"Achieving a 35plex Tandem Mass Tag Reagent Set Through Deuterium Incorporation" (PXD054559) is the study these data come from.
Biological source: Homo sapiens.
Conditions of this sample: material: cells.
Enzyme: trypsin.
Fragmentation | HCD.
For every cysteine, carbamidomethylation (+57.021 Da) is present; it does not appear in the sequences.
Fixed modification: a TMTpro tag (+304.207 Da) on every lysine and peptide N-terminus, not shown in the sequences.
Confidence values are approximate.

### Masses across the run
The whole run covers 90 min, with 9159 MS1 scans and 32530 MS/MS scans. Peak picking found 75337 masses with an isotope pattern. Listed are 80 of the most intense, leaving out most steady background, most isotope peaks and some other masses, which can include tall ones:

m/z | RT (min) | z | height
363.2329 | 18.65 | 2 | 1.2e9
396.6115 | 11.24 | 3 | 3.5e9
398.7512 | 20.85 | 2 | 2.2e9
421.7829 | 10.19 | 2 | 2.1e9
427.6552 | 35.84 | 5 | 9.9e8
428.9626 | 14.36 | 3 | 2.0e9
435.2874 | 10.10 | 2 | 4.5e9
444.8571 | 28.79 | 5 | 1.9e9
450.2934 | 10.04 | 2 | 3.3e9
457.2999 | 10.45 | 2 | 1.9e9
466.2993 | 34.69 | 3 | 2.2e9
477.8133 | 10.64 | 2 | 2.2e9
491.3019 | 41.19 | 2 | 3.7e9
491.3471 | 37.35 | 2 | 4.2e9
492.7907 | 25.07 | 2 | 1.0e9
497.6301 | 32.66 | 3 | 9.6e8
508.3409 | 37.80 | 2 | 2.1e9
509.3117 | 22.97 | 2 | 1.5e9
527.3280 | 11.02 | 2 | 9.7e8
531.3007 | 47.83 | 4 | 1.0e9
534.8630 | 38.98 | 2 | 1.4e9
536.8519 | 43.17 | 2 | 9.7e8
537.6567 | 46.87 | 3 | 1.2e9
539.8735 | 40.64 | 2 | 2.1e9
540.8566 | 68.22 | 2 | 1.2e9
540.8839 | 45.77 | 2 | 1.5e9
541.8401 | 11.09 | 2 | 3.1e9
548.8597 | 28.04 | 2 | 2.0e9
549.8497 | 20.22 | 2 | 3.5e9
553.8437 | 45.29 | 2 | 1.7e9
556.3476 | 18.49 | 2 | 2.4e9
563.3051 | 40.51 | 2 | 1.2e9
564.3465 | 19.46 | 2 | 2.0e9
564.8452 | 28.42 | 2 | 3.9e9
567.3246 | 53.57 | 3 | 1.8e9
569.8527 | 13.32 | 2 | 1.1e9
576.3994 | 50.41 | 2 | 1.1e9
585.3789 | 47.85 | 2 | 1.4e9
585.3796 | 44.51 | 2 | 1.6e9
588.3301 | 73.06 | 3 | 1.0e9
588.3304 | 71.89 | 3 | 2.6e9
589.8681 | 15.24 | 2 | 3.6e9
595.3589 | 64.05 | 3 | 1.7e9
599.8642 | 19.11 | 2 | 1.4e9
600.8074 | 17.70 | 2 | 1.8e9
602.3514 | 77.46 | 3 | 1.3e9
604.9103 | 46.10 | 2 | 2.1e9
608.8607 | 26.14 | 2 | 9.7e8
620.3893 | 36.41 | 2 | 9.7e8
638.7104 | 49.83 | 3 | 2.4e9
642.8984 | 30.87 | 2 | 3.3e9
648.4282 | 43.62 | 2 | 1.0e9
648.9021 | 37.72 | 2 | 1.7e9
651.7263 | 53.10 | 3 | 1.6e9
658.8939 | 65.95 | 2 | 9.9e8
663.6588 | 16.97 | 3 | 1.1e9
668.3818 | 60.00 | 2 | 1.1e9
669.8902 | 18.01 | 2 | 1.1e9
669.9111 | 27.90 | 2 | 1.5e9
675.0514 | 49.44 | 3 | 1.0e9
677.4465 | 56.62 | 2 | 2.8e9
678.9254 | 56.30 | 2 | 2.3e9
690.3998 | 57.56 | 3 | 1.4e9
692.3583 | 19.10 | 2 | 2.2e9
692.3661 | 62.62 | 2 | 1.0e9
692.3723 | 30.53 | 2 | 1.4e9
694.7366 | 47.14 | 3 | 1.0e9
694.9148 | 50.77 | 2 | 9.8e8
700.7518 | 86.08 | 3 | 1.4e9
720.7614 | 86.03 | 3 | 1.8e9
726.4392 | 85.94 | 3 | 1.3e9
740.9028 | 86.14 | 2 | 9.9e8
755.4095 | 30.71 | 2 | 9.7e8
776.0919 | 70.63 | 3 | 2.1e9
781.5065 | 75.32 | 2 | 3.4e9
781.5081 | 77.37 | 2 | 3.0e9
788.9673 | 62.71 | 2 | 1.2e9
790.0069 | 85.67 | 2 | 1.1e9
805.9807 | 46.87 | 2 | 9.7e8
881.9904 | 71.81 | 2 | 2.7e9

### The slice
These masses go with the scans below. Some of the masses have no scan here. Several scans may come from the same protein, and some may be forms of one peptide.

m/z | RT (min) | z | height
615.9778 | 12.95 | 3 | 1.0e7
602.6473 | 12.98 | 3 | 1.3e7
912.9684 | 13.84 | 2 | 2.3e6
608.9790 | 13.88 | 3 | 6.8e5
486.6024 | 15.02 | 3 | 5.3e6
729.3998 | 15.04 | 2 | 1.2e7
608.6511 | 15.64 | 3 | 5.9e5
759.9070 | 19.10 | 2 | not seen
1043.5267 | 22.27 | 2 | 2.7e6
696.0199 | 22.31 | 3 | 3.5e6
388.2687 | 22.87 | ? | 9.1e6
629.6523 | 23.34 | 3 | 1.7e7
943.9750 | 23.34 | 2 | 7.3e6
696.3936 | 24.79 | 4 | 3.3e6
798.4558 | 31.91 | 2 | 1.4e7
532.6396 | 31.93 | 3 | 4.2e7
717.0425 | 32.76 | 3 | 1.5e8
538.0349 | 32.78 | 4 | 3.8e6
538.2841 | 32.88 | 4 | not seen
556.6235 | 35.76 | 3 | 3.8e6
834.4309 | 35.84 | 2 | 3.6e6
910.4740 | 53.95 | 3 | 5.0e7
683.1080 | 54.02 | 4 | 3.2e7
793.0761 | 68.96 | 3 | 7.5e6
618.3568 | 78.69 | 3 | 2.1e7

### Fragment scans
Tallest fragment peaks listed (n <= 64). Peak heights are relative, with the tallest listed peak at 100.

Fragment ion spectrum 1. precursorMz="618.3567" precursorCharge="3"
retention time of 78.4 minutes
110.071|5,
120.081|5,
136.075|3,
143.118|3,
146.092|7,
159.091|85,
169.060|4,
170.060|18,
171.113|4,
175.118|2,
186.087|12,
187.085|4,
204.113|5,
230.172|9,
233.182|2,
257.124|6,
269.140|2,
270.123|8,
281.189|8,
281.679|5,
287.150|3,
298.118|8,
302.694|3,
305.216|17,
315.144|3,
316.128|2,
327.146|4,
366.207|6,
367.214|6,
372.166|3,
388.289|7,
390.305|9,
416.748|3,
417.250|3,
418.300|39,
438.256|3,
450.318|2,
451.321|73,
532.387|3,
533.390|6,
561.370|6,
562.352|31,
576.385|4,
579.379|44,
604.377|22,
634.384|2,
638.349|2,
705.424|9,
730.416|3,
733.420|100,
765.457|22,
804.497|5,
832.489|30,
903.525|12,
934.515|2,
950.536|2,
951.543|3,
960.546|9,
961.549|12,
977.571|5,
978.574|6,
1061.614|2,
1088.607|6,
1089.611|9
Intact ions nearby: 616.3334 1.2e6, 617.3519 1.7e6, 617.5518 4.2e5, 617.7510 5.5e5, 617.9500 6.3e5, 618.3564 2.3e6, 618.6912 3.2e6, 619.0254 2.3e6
Best candidate: LWEVAGQWQK
Match confidence: 99%
Fragment assignments: b3+ (733.420) | W immonium (159.091) | y1+ (451.321) | y2+ (579.379) | b1+ (418.300) | y2-NH3+ (562.352) | b4+ (832.489) | b2+ (604.377) | y3+ (765.457) | intact tag (305.216) | int(GQ) (186.087) | b5+ (903.525) | b6+ (960.546) | a3+ (705.424) | a1+ (390.305) | b7+ iso1 (1089.611) | int(WE-H2O) (298.118) | b7+ (1088.607) | int(AGQ) (257.124) | y2-H2O+ (561.370) | a4+ (804.497) | y2-NH3++ (281.679) | int(VA) (171.113) | a2+ (576.385) | int(QW) (315.144) | int(GQW) (372.166) | int(VA-CO) (143.118) | int(QW-CO) (287.150) | y5+ (950.536) | int(WE) (316.128)

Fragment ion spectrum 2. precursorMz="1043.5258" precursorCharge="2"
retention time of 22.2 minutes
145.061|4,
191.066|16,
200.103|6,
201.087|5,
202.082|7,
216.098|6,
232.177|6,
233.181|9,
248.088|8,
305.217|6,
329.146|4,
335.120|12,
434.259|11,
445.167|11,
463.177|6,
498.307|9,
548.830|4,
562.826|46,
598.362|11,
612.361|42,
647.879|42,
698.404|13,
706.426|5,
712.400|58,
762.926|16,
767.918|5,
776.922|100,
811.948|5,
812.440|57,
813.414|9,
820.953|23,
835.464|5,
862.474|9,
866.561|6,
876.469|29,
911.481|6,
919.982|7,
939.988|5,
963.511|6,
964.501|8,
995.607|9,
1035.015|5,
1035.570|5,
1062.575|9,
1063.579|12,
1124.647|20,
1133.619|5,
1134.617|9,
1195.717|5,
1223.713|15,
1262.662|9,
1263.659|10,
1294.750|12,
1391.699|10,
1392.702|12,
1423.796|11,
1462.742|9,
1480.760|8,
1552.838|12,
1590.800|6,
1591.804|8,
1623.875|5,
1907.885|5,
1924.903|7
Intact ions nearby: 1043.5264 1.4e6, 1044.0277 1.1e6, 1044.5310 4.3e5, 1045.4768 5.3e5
Best candidate: EKEEVAEEAQSGGD
Match confidence: 99%
Fragment assignments: b8++ (776.922) | b7++ (712.400) | b9++ (812.440) | b10++ (876.469) | b4+ (1124.647) | y2+ (191.066) | b5+ (1223.713) | b6+ (1294.750) | b8+ (1552.838) | y4+ (335.120) | b1+ (434.259) | b7+ (1423.796) | y5-H2O+ (445.167) | b3+ (995.607) | y3+ (248.088) | int(SGG) (202.082) | b11++ (919.982) | intact tag (305.217) | b11-NH3++ (911.481) | y5+ (463.177) | b2+ (866.561) | int(AQ) (200.103) | int(QS) (216.098) | int(AE) (201.087) | a5+ (1195.717) | b8-H2O++ (767.918) | b9+ (1623.875) | parent-NH3++ (1035.015) | b12-NH3++ (939.988) | int(SG) (145.061) | int(EAQ) (329.146)

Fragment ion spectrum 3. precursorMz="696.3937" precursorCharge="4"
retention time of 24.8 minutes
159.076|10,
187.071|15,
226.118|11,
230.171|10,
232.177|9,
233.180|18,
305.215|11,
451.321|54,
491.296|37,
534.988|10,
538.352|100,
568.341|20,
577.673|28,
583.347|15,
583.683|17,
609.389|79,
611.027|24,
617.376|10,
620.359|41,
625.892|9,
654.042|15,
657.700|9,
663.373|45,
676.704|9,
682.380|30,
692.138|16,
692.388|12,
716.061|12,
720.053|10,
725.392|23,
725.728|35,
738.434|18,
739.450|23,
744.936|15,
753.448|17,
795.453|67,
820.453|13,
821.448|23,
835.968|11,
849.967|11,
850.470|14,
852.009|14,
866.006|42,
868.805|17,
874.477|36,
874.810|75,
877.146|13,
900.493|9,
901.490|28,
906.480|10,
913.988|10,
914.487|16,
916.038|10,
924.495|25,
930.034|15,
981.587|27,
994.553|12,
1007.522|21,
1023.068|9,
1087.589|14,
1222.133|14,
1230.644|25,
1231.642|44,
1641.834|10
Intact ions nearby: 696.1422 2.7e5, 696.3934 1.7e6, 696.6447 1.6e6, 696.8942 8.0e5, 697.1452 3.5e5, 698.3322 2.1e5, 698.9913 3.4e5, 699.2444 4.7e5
Best candidate: KEDLRPSAPQQEGEASK
Match confidence: 99%
Fragment assignments: y2+ (538.352) | y3+ (609.389) | y5+ (795.453) | y1+ (451.321) | b12+++ (663.373) | b10++ (866.006) | b11+++ (620.359) | b3++ (491.296) | b14+++ iso1 (725.728) | b13+++ (682.380) | b10+++ (577.673) | y14++ (901.490) | b3+ (981.587) | y6+ (924.495) | b14+++ (725.392) | y4+ (738.434) | b8++ (753.448) | parent-NH3++++ (692.138) | b11++ (930.034) | b8-NH3++ (744.936) | int(EG) (187.071) | b14++ (1087.589) | b12++ (994.553) | parent-NH3++++ iso1 (692.388) | intact tag (305.215) | int(PQ) (226.118) | b9+++ (534.988) | b5-NH3++ (617.376) | int(SA) (159.076) | y6-H2O+ (906.480) | b13++ (1023.068) | b5++ (625.892)

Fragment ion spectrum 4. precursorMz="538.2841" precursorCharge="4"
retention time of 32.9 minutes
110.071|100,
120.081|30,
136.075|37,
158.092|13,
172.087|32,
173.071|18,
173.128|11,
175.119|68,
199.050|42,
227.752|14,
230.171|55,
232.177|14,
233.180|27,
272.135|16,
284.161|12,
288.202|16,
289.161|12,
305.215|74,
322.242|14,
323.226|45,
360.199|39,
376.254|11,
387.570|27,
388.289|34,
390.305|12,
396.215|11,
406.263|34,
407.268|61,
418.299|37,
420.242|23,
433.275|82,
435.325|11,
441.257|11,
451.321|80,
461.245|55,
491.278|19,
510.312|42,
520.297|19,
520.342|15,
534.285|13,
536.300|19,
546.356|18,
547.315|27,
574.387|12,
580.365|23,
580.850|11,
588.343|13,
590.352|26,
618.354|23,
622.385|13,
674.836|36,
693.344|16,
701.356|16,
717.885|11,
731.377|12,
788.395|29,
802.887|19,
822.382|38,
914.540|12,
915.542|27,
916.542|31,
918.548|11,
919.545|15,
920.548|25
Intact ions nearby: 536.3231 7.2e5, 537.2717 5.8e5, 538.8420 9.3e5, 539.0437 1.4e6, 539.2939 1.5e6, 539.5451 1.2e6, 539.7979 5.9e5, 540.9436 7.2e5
Best candidate: QISDGEREELNLTANR at M+1
Match confidence: 99%
Fragment assignments: b1+ (433.275) | intact tag (305.215) | y1+ (175.119) | y4+ (461.245) | y3+ (360.199) | b9++ (674.836) | y3-NH3++ (172.087) | b11++ (788.395) | b2+ (546.356) | y2-NH3+ (272.135) | y12++ (701.356) | y1-NH3+ (158.092) | y2+ (289.161) | b10++ (731.377)

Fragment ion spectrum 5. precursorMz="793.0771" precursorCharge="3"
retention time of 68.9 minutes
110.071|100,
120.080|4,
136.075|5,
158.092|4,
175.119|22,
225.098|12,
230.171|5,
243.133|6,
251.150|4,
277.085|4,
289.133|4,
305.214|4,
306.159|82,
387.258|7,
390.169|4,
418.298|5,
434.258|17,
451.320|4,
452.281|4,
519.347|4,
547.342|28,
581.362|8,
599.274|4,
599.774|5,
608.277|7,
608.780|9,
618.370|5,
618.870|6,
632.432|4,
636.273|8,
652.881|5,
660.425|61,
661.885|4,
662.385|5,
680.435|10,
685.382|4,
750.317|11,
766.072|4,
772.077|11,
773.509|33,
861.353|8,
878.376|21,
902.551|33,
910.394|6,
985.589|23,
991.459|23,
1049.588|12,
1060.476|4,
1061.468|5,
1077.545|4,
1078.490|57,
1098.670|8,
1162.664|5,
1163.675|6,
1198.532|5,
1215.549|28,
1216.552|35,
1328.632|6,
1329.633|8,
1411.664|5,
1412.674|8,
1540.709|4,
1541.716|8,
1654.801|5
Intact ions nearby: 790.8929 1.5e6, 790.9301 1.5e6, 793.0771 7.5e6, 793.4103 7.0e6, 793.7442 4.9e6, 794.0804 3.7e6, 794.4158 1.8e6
Best candidate: EILLEM[Oxidation]IHSIQNSQDMR
Match confidence: 99%
Fragment assignments: H immonium (110.071) | y2+ (306.159) | b3+ (660.425) | y9+ (1078.490) | y10+ iso1 (1216.552) | b5+ (902.551) | b4+ (773.509) | b2+ (547.342) | y10+ (1215.549) | b6-CH4SO+ (985.589) | y8+ (991.459) | y1+ (175.119) | y7+ (878.376) | b1+ (434.258) | int(HS) (225.098) | b6+ (1049.588) | y6+ (750.317) | y10++ iso1 (608.780) | y7-NH3+ (861.353) | y5+ (636.273) | y12-CH4SO+ iso1 (1412.674) | y11+ iso1 (1329.633) | b7-CH4SO+ (1098.670) | y13-CH4SO+ iso1 (1541.716) | y10++ (608.277) | int(LE) (243.133) | y11+ (1328.632) | b7+ iso1 (1163.675) | y12-CH4SO+ (1411.664) | y10-NH3+ (1198.532) | b7+ (1162.664) | y10-H2O++ iso1 (599.774) | y9-NH3+ (1061.468) | y2-NH3+ (289.133) | y1-NH3+ (158.092) | y13-CH4SO+ (1540.709) | int(EM[Oxidation]) (277.085) | intact tag (305.214) | a2+ (519.347) | y10-H2O++ (599.274) | int(LEM[Oxidation]) (390.169) | y9-H2O+ (1060.476) | a3+ (632.432) | int(IH) (251.150)

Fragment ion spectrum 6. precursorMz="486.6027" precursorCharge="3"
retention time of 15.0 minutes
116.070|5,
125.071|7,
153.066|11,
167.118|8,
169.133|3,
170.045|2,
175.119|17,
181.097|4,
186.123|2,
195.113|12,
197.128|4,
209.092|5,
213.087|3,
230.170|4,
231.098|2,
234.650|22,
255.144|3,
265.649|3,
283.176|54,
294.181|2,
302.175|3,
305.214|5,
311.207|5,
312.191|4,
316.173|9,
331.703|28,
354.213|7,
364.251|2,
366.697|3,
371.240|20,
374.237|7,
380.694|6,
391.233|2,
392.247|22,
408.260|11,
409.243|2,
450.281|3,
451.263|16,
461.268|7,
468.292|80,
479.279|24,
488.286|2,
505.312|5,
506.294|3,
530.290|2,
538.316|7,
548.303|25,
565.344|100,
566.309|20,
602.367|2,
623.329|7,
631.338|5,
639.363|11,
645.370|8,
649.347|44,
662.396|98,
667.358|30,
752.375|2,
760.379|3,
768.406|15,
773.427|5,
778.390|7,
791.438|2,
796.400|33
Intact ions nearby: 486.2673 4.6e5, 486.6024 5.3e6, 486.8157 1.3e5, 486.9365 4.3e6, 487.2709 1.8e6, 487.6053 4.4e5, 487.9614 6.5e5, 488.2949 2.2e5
Best candidate: SSSTEPPPPVR
Match confidence: 99%
Fragment assignments: y5+ (565.344) | y6+ (662.396) | y4+ (468.292) | y5++ (283.176) | b4-H2O+ (649.347) | b5+ (796.400) | b4+ (667.358) | y6++ (331.703) | b3-H2O+ (548.303) | b2+ (479.279) | b1+ (392.247) | y4++ (234.650) | y3+ (371.240) | b3+ (566.309) | y1+ (175.119) | y4-NH3+ (451.263) | a5+ (768.406) | int(PP) (195.113) | a4+ (639.363) | y6-NH3+ (645.370) | int(PP-CO) (167.118) | b2-H2O+ (461.268) | y3-NH3+ (354.213) | a3+ (538.316) | b5-H2O+ (778.390) | intact tag (305.214) | y7-H2O+ (773.427) | int(PV) (197.128) | int(PV-CO) (169.133) | y4-H2O+ (450.281) | int(TE-H2O) (213.087) | int(PPV) (294.181) | int(PPPV) (391.233) | int(PPPPV) (488.286) | a1+ (364.251) | int(TE) (231.098) | y3++ (186.123) | y7+ (791.438)

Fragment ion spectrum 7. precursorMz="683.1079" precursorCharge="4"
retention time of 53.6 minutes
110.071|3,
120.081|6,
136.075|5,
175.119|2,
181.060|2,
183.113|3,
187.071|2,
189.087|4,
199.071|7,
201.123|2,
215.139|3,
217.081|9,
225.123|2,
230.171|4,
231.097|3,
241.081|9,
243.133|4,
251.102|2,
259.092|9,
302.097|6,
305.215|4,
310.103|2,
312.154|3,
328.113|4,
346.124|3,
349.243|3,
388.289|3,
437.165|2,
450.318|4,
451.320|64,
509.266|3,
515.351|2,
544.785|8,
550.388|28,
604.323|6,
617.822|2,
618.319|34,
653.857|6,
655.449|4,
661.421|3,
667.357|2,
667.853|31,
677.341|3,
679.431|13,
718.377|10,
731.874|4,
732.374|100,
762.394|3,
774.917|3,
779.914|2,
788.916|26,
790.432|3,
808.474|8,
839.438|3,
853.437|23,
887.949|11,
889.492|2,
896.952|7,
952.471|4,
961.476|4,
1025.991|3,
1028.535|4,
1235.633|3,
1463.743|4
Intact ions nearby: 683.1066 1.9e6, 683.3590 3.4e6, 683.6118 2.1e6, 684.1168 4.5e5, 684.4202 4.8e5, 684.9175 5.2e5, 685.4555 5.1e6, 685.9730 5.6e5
Best candidate: EGRPSGEAFVELESEEEVK
Match confidence: 99%
Fragment assignments: b11++ (732.374) | y1+ (451.320) | b9++ (618.319) | b10++ (667.853) | y2+ (550.388) | b12++ (788.916) | b13++ (853.437) | y3+ (679.431) | b14-H2O++ (887.949) | int(EE) (259.092) | int(EE-H2O) (241.081) | int(ES) (217.081) | b8++ (544.785) | y4+ (808.474) | b14++ (896.952) | int(ES-H2O) (199.071) | F immonium (120.081) | int(ES-CO) (189.087) | intact tag (305.215) | b15++ (961.476) | b15-H2O++ (952.471) | int(ESE-H2O) (328.113) | b11+ (1463.743) | int(EL) (243.133) | y3-H2O+ (661.421) | b16++ (1025.991) | int(ESE) (346.124) | b7++ (509.266) | b9+ (1235.633) | int(EE-CO) (231.097) | int(EL-CO) (215.139) | int(GE) (187.071) | int(EL-H2O) (225.123) | b12-H2O++ (779.914)

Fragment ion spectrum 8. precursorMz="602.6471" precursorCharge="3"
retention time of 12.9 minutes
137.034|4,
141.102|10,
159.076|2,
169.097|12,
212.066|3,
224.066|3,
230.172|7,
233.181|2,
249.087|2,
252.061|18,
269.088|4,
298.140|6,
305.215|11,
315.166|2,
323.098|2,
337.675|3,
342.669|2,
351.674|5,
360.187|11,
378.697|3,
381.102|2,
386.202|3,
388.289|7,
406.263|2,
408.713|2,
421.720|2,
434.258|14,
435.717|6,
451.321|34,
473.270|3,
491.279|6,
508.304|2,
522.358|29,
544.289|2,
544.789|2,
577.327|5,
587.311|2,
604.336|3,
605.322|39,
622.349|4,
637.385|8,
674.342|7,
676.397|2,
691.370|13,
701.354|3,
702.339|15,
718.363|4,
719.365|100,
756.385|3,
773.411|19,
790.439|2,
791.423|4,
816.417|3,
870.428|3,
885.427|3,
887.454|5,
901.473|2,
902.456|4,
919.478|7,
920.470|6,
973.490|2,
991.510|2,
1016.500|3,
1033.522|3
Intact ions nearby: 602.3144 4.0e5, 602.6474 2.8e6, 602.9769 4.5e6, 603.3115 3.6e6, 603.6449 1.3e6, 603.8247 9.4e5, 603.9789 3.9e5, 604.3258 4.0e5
Best candidate: EGNNPAENGD[Dehydrated]AK
Match confidence: 50%
Close rivals: EGNNPAE[Dehydrated]NGDAK [10%]
Too few site-determining ions to place the modification firmly.
Fragment assignments for the leading candidate: b4+ (719.365) | b3+ (605.322) | y1+ (451.321) | y2+ (522.358) | y5-NH3+ (773.411) | b4-NH3+ (702.339) | b1+ (434.258) | a4+ (691.370) | int(PA) (169.097) | intact tag (305.215) | int(PA-CO) (141.102) | y6+ (919.478) | b2+ (491.279) | int(PAE) (298.140) | a3+ (577.327) | b6+ (887.454) | y6-NH3+ (902.456) | int(NGD[Dehydrated]) (269.088) | b4-H2O+ (701.354) | b7+ (1016.500) | b6-NH3+ (870.428) | b2-H2O+ (473.270) | b5+ (816.417) | y4+ (676.397) | y6-H2O+ (901.473) | y5+ (790.439) | y8++ iso1 (544.789) | b3-H2O+ (587.311) | y8++ (544.289) | y7-NH3+ (973.490) | a1+ (406.263)

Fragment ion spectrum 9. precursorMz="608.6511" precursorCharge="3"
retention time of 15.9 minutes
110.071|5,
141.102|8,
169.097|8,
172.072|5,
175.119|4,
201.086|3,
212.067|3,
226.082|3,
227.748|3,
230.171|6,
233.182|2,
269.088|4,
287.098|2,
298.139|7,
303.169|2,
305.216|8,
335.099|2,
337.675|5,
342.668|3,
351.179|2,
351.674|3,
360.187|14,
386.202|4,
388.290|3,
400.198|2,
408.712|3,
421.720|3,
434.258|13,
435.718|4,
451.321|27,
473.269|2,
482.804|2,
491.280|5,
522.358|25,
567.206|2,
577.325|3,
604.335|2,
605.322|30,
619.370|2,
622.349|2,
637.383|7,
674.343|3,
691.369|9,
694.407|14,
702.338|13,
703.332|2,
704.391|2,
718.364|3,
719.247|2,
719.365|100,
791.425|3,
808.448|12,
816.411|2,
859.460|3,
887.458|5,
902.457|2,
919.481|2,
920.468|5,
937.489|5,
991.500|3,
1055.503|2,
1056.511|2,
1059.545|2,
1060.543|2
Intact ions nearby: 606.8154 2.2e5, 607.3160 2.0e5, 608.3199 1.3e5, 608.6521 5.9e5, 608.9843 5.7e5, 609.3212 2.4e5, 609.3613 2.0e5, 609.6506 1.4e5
Best candidate: EGNNPAENGDAK
Match confidence: 99%
Fragment assignments: b4+ (719.365) | b3+ (605.322) | y1+ (451.321) | y2+ (522.358) | y4+ (694.407) | b4-NH3+ (702.338) | b1+ (434.258) | y5+ (808.448) | a4+ (691.369) | intact tag (305.216) | int(PA-CO) (141.102) | int(PA) (169.097) | y3+ (637.383) | int(PAE) (298.139) | y6-NH3+ (920.468) | y6+ (937.489) | b6+ (887.458) | int(GN) (172.072) | b2+ (491.280) | y5-NH3+ (791.425) | a3+ (577.325) | a6+ (859.460) | int(AE) (201.086) | y7-NH3+ (991.500) | b2-H2O+ (473.269) | int(NGD) (287.098) | b5+ (816.411) | y6-H2O+ (919.481) | y3-H2O+ (619.370)

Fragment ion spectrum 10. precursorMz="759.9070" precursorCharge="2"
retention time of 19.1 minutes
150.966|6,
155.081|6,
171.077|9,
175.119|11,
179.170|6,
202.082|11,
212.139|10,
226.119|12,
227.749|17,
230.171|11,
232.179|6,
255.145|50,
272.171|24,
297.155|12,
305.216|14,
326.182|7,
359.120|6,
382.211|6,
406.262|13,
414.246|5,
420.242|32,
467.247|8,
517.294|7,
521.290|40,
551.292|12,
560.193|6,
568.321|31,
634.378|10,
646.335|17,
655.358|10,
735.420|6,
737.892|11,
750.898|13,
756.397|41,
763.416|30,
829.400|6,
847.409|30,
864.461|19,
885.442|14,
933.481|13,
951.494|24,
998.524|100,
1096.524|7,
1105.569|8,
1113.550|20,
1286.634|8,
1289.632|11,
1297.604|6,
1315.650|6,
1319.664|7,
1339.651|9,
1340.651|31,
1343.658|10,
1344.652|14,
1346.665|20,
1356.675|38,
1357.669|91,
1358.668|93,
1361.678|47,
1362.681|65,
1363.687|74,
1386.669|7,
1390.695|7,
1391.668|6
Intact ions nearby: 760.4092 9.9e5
Best candidate: TDLETSPGAAPR
Match confidence: 99%
Fragment assignments: y10+ (998.524) | y2-NH3+ (255.145) | y8+ (756.397) | b2+ (521.290) | y6+ (568.321) | b4+ (763.416) | y2+ (272.171) | b6+ (951.494) | y11+ (1113.550) | b5+ (864.461) | y9+ (885.442) | intact tag (305.216) | parent-H2O++ (750.898) | b6-H2O+ (933.481) | b1+ (406.262) | y6-NH3+ (551.292) | int(PGA) (226.119) | int(PGAA) (297.155) | y1+ (175.119) | y7+ (655.358) | b3+ (634.378) | b8+ (1105.569) | y11-NH3+ (1096.524) | y3-NH3+ (326.182) | a4+ (735.420) | y4+ (414.246)

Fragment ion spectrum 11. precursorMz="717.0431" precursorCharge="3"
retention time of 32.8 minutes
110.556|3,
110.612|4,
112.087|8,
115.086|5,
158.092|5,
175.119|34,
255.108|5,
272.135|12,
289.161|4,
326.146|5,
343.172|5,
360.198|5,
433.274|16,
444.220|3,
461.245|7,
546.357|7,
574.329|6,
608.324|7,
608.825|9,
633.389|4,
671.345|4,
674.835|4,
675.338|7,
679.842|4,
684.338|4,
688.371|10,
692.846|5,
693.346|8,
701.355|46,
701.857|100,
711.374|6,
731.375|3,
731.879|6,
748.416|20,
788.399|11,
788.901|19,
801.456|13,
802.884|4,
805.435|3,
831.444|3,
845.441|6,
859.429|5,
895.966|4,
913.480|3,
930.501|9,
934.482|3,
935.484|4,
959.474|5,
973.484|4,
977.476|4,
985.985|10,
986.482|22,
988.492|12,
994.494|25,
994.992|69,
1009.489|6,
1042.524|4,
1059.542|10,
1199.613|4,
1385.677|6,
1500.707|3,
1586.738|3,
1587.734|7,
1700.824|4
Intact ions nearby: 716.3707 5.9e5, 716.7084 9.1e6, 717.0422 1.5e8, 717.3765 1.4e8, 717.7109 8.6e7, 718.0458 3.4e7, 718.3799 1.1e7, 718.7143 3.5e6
Best candidate: QISDGEREELNLTANR
Match confidence: 99%
Fragment assignments: y12++ (701.355) | y1+ (175.119) | b4+ (748.416) | b11++ iso1 (788.901) | b1+ (433.274) | y7+ (801.456) | y2-NH3+ (272.135) | b11++ (788.399) | y9+ (1059.542) | y6+ (688.371) | y10++ iso1 (608.825) | y8+ (930.501) | R-NH3 immonium (112.087) | y4+ (461.245) | b2+ (546.357) | y10++ (608.324) | parent-NH3+++ (711.374) | y5+ (574.329) | y1-NH3+ (158.092) | y3+ (360.198) | y3-NH3+ (343.172) | y12-NH3++ (692.846) | b6+ iso1 (935.484) | y9-NH3+ (1042.524) | y6-NH3+ (671.345) | b9++ (674.835) | b3+ (633.389) | y2+ (289.161) | b6+ (934.482) | b10++ (731.375) | b5+ (805.435) | y14-NH3+ (1586.738) | y8-NH3+ (913.480) | y4-NH3+ (444.220)

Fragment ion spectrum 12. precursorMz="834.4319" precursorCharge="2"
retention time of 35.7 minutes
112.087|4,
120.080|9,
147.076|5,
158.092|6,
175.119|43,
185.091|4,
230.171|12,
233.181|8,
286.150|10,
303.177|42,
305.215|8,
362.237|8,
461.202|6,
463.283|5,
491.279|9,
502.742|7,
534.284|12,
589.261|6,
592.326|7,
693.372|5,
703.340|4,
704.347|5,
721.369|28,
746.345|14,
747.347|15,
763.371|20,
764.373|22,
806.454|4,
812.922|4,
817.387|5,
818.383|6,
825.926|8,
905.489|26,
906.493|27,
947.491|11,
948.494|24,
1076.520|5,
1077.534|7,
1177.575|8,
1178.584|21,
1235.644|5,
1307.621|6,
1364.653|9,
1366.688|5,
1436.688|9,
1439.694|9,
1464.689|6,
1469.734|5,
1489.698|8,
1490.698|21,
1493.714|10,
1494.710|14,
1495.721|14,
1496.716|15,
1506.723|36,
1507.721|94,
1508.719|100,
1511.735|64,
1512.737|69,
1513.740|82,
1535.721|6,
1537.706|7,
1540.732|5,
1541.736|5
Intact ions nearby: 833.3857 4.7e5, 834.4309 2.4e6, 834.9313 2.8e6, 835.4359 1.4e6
Best candidate: GETELAPSFEQR
Match confidence: 99%
Fragment assignments: y1+ (175.119) | y2+ (303.177) | b4+ (721.369) | b6+ iso1 (906.493) | b6+ (905.489) | y6+ (763.371) | y6-NH3+ (746.345) | y8+ (947.491) | y2-NH3+ (286.150) | b2+ (491.279) | F immonium (120.080) | b1+ (362.237) | intact tag (305.215) | y10+ (1177.575) | b3+ (592.326) | int(PSFE) (461.202) | y1-NH3+ (158.092) | int(PSFEQ) (589.261) | a4+ (693.372) | a2+ (463.283) | y7-NH3+ (817.387) | R-NH3 immonium (112.087)

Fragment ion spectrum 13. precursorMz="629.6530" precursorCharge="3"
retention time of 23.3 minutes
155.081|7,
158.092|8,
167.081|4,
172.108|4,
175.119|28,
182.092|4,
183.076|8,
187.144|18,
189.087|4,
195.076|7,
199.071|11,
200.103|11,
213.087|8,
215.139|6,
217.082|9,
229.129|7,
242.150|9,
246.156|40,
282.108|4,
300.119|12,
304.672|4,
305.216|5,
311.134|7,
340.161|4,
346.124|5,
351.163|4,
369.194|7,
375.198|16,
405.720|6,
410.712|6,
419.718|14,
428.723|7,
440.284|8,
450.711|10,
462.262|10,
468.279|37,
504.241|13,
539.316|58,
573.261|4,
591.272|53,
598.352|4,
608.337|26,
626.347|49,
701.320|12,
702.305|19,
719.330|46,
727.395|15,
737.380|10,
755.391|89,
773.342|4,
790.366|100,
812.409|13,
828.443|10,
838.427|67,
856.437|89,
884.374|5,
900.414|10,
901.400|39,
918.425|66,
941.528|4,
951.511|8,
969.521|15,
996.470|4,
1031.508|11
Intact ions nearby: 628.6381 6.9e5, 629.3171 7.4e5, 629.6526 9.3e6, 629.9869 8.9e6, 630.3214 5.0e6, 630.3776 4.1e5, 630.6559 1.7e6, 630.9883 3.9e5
Best candidate: YASETLQAQSEEAR
Match confidence: 99%
Fragment assignments: y7+ (790.366) | b5+ (856.437) | b4+ (755.391) | b5-H2O+ (838.427) | y8+ (918.425) | b2+ (539.316) | y5+ (591.272) | b3+ (626.347) | y6+ (719.330) | y2+ (246.156) | y8-NH3+ (901.400) | b1+ (468.279) | y1+ (175.119) | b3-H2O+ (608.337) | y6-NH3+ (702.305) | int(TL-CO) (187.144) | y3+ (375.198) | b6+ (969.521) | a4+ (727.395) | y4+ (504.241) | y6-H2O+ (701.320) | int(QA) (200.103) | y9+ (1031.508) | int(SE-H2O) (199.071) | b4-H2O+ (737.380) | y8-H2O++ (450.711) | a5+ (828.443) | y8-H2O+ (900.414) | int(SE) (217.082) | int(LQ) (242.150) | a1+ (440.284) | b6-H2O+ (951.511) | y1-NH3+ (158.092) | y2-NH3+ (229.129) | int(TL) (215.139) | intact tag (305.216) | int(SEE) (346.124) | a3+ (598.352) | y6-H2O++ (351.163) | a6+ (941.528) | y5-H2O+ (573.261) | y7-NH3+ (773.342) | int(QA-CO) (172.108) | int(SE-CO) (189.087)

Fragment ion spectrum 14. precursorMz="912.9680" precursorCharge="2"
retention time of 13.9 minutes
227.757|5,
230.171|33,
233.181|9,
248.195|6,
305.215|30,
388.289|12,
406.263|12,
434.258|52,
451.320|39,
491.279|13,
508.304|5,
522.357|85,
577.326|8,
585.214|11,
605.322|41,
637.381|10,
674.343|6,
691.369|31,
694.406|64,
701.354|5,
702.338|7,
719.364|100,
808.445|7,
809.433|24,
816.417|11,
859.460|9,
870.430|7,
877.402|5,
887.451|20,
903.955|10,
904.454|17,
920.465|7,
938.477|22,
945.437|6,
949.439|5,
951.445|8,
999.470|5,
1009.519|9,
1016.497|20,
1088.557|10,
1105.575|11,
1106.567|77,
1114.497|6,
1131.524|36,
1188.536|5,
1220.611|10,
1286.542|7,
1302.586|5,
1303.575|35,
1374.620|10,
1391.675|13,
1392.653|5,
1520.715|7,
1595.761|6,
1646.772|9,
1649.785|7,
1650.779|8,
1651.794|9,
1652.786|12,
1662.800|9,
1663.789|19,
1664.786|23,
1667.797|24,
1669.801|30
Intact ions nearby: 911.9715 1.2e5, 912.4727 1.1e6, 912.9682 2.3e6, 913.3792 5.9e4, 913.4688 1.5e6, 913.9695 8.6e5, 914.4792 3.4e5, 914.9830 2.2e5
Against scan 9, this peptide measures about 0.99 Da heavier. Recurring here: that scan's b3+, b4+, b5+, b6+, y1+, y2+, y3+ and y4+. Shifted by that mass: scan 9's y5+ to 809.433, y6+ to 938.477.
Best candidate: EGNNPAEN[Deamidated]GDAK
Match confidence: 99%
Fragment assignments: b4+ (719.364) | y2+ (522.357) | y8+ (1106.567) | y4+ (694.406) | b1+ (434.258) | b3+ (605.322) | y1+ (451.320) | b8+ (1131.524) | b10+ (1303.575) | a4+ (691.369) | intact tag (305.215) | y5+ (809.433) | y6+ (938.477) | b6+ (887.451) | b7+ (1016.497) | parent-NH3++ (904.454) | y11+ (1391.675) | b2+ (491.279) | a1+ (406.263) | b5+ (816.417) | int(PAEN[Deamidated]GD) (585.214) | b11+ (1374.620) | parent-H2O++ (903.955) | y9+ (1220.611) | y3+ (637.381) | y8-H2O+ (1088.557) | y7+ (1009.519) | a6+ (859.460) | a3+ (577.326) | b6-NH3+ (870.430) | b10-NH3+ (1286.542) | y6-H2O+ (920.465) | b4-NH3+ (702.338) | b8-NH3+ (1114.497) | b4-H2O+ (701.354) | b7-NH3+ (999.470) | b9+ (1188.536)

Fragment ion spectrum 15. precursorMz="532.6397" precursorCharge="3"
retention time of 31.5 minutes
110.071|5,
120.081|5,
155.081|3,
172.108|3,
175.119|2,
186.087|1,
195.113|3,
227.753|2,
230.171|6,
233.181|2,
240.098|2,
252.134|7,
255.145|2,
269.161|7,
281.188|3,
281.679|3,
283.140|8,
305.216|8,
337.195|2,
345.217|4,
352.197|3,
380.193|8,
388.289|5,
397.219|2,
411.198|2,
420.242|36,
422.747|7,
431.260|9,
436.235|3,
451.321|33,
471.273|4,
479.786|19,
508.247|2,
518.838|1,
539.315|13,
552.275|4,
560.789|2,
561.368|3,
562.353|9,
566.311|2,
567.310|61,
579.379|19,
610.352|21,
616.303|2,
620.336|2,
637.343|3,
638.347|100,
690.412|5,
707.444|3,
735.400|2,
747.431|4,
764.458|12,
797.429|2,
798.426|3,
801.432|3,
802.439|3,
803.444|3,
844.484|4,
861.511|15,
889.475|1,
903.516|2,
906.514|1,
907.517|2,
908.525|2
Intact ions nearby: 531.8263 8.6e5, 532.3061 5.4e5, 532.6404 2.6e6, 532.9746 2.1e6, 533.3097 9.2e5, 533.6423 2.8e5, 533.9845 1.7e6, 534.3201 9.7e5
Best candidate: DFAPPGQQK
Match confidence: 99%
Fragment assignments: b3+ (638.347) | b2+ (567.310) | b1+ (420.242) | y1+ (451.321) | a3+ (610.352) | y2+ (579.379) | y6++ (479.786) | y5+ (861.511) | a2+ (539.315) | y4+ (764.458) | y5++ (431.260) | y2-NH3+ (562.353) | int(PGQ) (283.140) | int(PPGQ) (380.193) | intact tag (305.216) | y5-NH3++ (422.747) | int(PPG) (252.134) | y3-NH3+ (690.412) | F immonium (120.081) | y4-NH3+ (747.431) | y5-NH3+ (844.484) | y6-NH3++ (471.273) | y2-H2O+ (561.368) | y2-NH3++ (281.679) | int(PG) (155.081) | y3+ (707.444) | int(PP) (195.113) | int(PGQQ) (411.198) | b4+ (735.400) | b3-H2O+ (620.336) | int(GQ) (186.087) | b6+ (889.475)

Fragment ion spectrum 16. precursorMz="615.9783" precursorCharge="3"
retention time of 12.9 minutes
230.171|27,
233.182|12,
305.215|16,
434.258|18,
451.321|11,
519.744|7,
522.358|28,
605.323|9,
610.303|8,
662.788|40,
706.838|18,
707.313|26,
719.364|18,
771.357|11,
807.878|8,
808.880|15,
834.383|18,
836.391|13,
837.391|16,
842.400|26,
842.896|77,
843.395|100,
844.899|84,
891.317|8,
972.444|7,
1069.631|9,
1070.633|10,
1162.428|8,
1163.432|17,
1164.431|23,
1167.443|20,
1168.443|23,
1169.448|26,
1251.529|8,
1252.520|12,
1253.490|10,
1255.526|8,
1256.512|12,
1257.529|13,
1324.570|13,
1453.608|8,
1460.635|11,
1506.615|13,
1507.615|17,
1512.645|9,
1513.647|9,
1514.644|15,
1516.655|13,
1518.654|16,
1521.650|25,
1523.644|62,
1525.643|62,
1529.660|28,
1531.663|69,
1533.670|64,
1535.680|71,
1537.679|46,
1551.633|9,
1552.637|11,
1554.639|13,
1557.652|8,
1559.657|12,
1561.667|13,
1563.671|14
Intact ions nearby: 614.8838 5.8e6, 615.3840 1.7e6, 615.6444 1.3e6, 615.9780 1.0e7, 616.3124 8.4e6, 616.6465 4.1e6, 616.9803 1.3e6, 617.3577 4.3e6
Best candidate: EGNNPAENGDAK with a sodium ion in place of a proton (+21.982 Da) (unlocalised)
Match confidence: 40%
Fragment assignments: y2+ (522.358) | b4+ (719.364) | b1+ (434.258) | y11++ (706.838) | intact tag (305.215) | b10+ (1324.570) | y1+ (451.321) | b3+ (605.323) | parent-NH3+++ (610.303)

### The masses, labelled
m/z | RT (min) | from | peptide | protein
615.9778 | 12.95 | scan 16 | EGNNPAENGDAK plus a sodium ion in place of a proton (+21.982 Da), site not determined (only a guess) | HMGN2, if the peptide is right
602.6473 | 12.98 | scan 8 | EGNNPAENGD[Dehydrated]AK (only a guess) | HMGN2, if the peptide is right
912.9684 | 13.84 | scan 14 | EGNNPAEN[Deamidated]GDAK | HMGN2
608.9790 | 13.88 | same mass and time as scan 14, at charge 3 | EGNNPAEN[Deamidated]GDAK | HMGN2
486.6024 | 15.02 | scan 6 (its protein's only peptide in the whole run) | SSSTEPPPPVR | CPSF7 (rests on one peptide)
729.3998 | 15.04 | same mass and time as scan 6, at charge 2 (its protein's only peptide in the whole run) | SSSTEPPPPVR | CPSF7 (rests on one peptide)
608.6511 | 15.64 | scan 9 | EGNNPAENGDAK | HMGN2
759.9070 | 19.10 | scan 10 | TDLETSPGAAPR | CARMIL2
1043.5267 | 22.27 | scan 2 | EKEEVAEEAQSGGD | SNCG
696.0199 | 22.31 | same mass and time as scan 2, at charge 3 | EKEEVAEEAQSGGD | SNCG
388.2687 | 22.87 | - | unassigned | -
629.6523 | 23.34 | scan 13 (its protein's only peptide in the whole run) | YASETLQAQSEEAR | ISY1 (rests on one peptide)
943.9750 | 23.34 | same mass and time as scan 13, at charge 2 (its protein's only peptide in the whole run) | YASETLQAQSEEAR | ISY1 (rests on one peptide)
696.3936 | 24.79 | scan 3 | KEDLRPSAPQQEGEASK | SNCG
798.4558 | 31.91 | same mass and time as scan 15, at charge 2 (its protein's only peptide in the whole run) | DFAPPGQQK | TMEM109 (rests on one peptide)
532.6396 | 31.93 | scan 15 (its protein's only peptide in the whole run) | DFAPPGQQK | TMEM109 (rests on one peptide)
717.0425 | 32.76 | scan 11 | QISDGEREELNLTANR | BAG2
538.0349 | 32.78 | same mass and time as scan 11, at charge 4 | QISDGEREELNLTANR | BAG2
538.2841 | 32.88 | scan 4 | QISDGEREELNLTANR at M+1 | BAG2
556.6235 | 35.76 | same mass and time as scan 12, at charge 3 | GETELAPSFEQR | CARMIL2
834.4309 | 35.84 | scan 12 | GETELAPSFEQR | CARMIL2
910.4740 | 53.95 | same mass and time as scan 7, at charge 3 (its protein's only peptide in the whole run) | EGRPSGEAFVELESEEEVK | HNRNPH2 (rests on one peptide)
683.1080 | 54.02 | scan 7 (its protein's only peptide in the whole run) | EGRPSGEAFVELESEEEVK | HNRNPH2 (rests on one peptide)
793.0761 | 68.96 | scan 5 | EILLEM[Oxidation]IHSIQNSQDMR | BAG2
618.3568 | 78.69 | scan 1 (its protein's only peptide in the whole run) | LWEVAGQWQK | PPM1F (rests on one peptide)

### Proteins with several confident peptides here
- Scans 2 and 3: 2 peptides of Gamma-synuclein (SNCG, O76070). These scans cover residues 97-127 of its 127 residues.
- Scans 4, 5 and 11: 2 peptides of BAG family molecular chaperone regulator 2 (BAG2, O95816). These scans cover residues 54-86 of its 211 residues.
- Scans 10 and 12: 2 peptides of Capping protein, Arp2/3 and myosin-I linker protein 2 (CARMIL2, Q6F5E8). These scans cover residues 1115-1126 and 1201-1212 of its 1435 residues.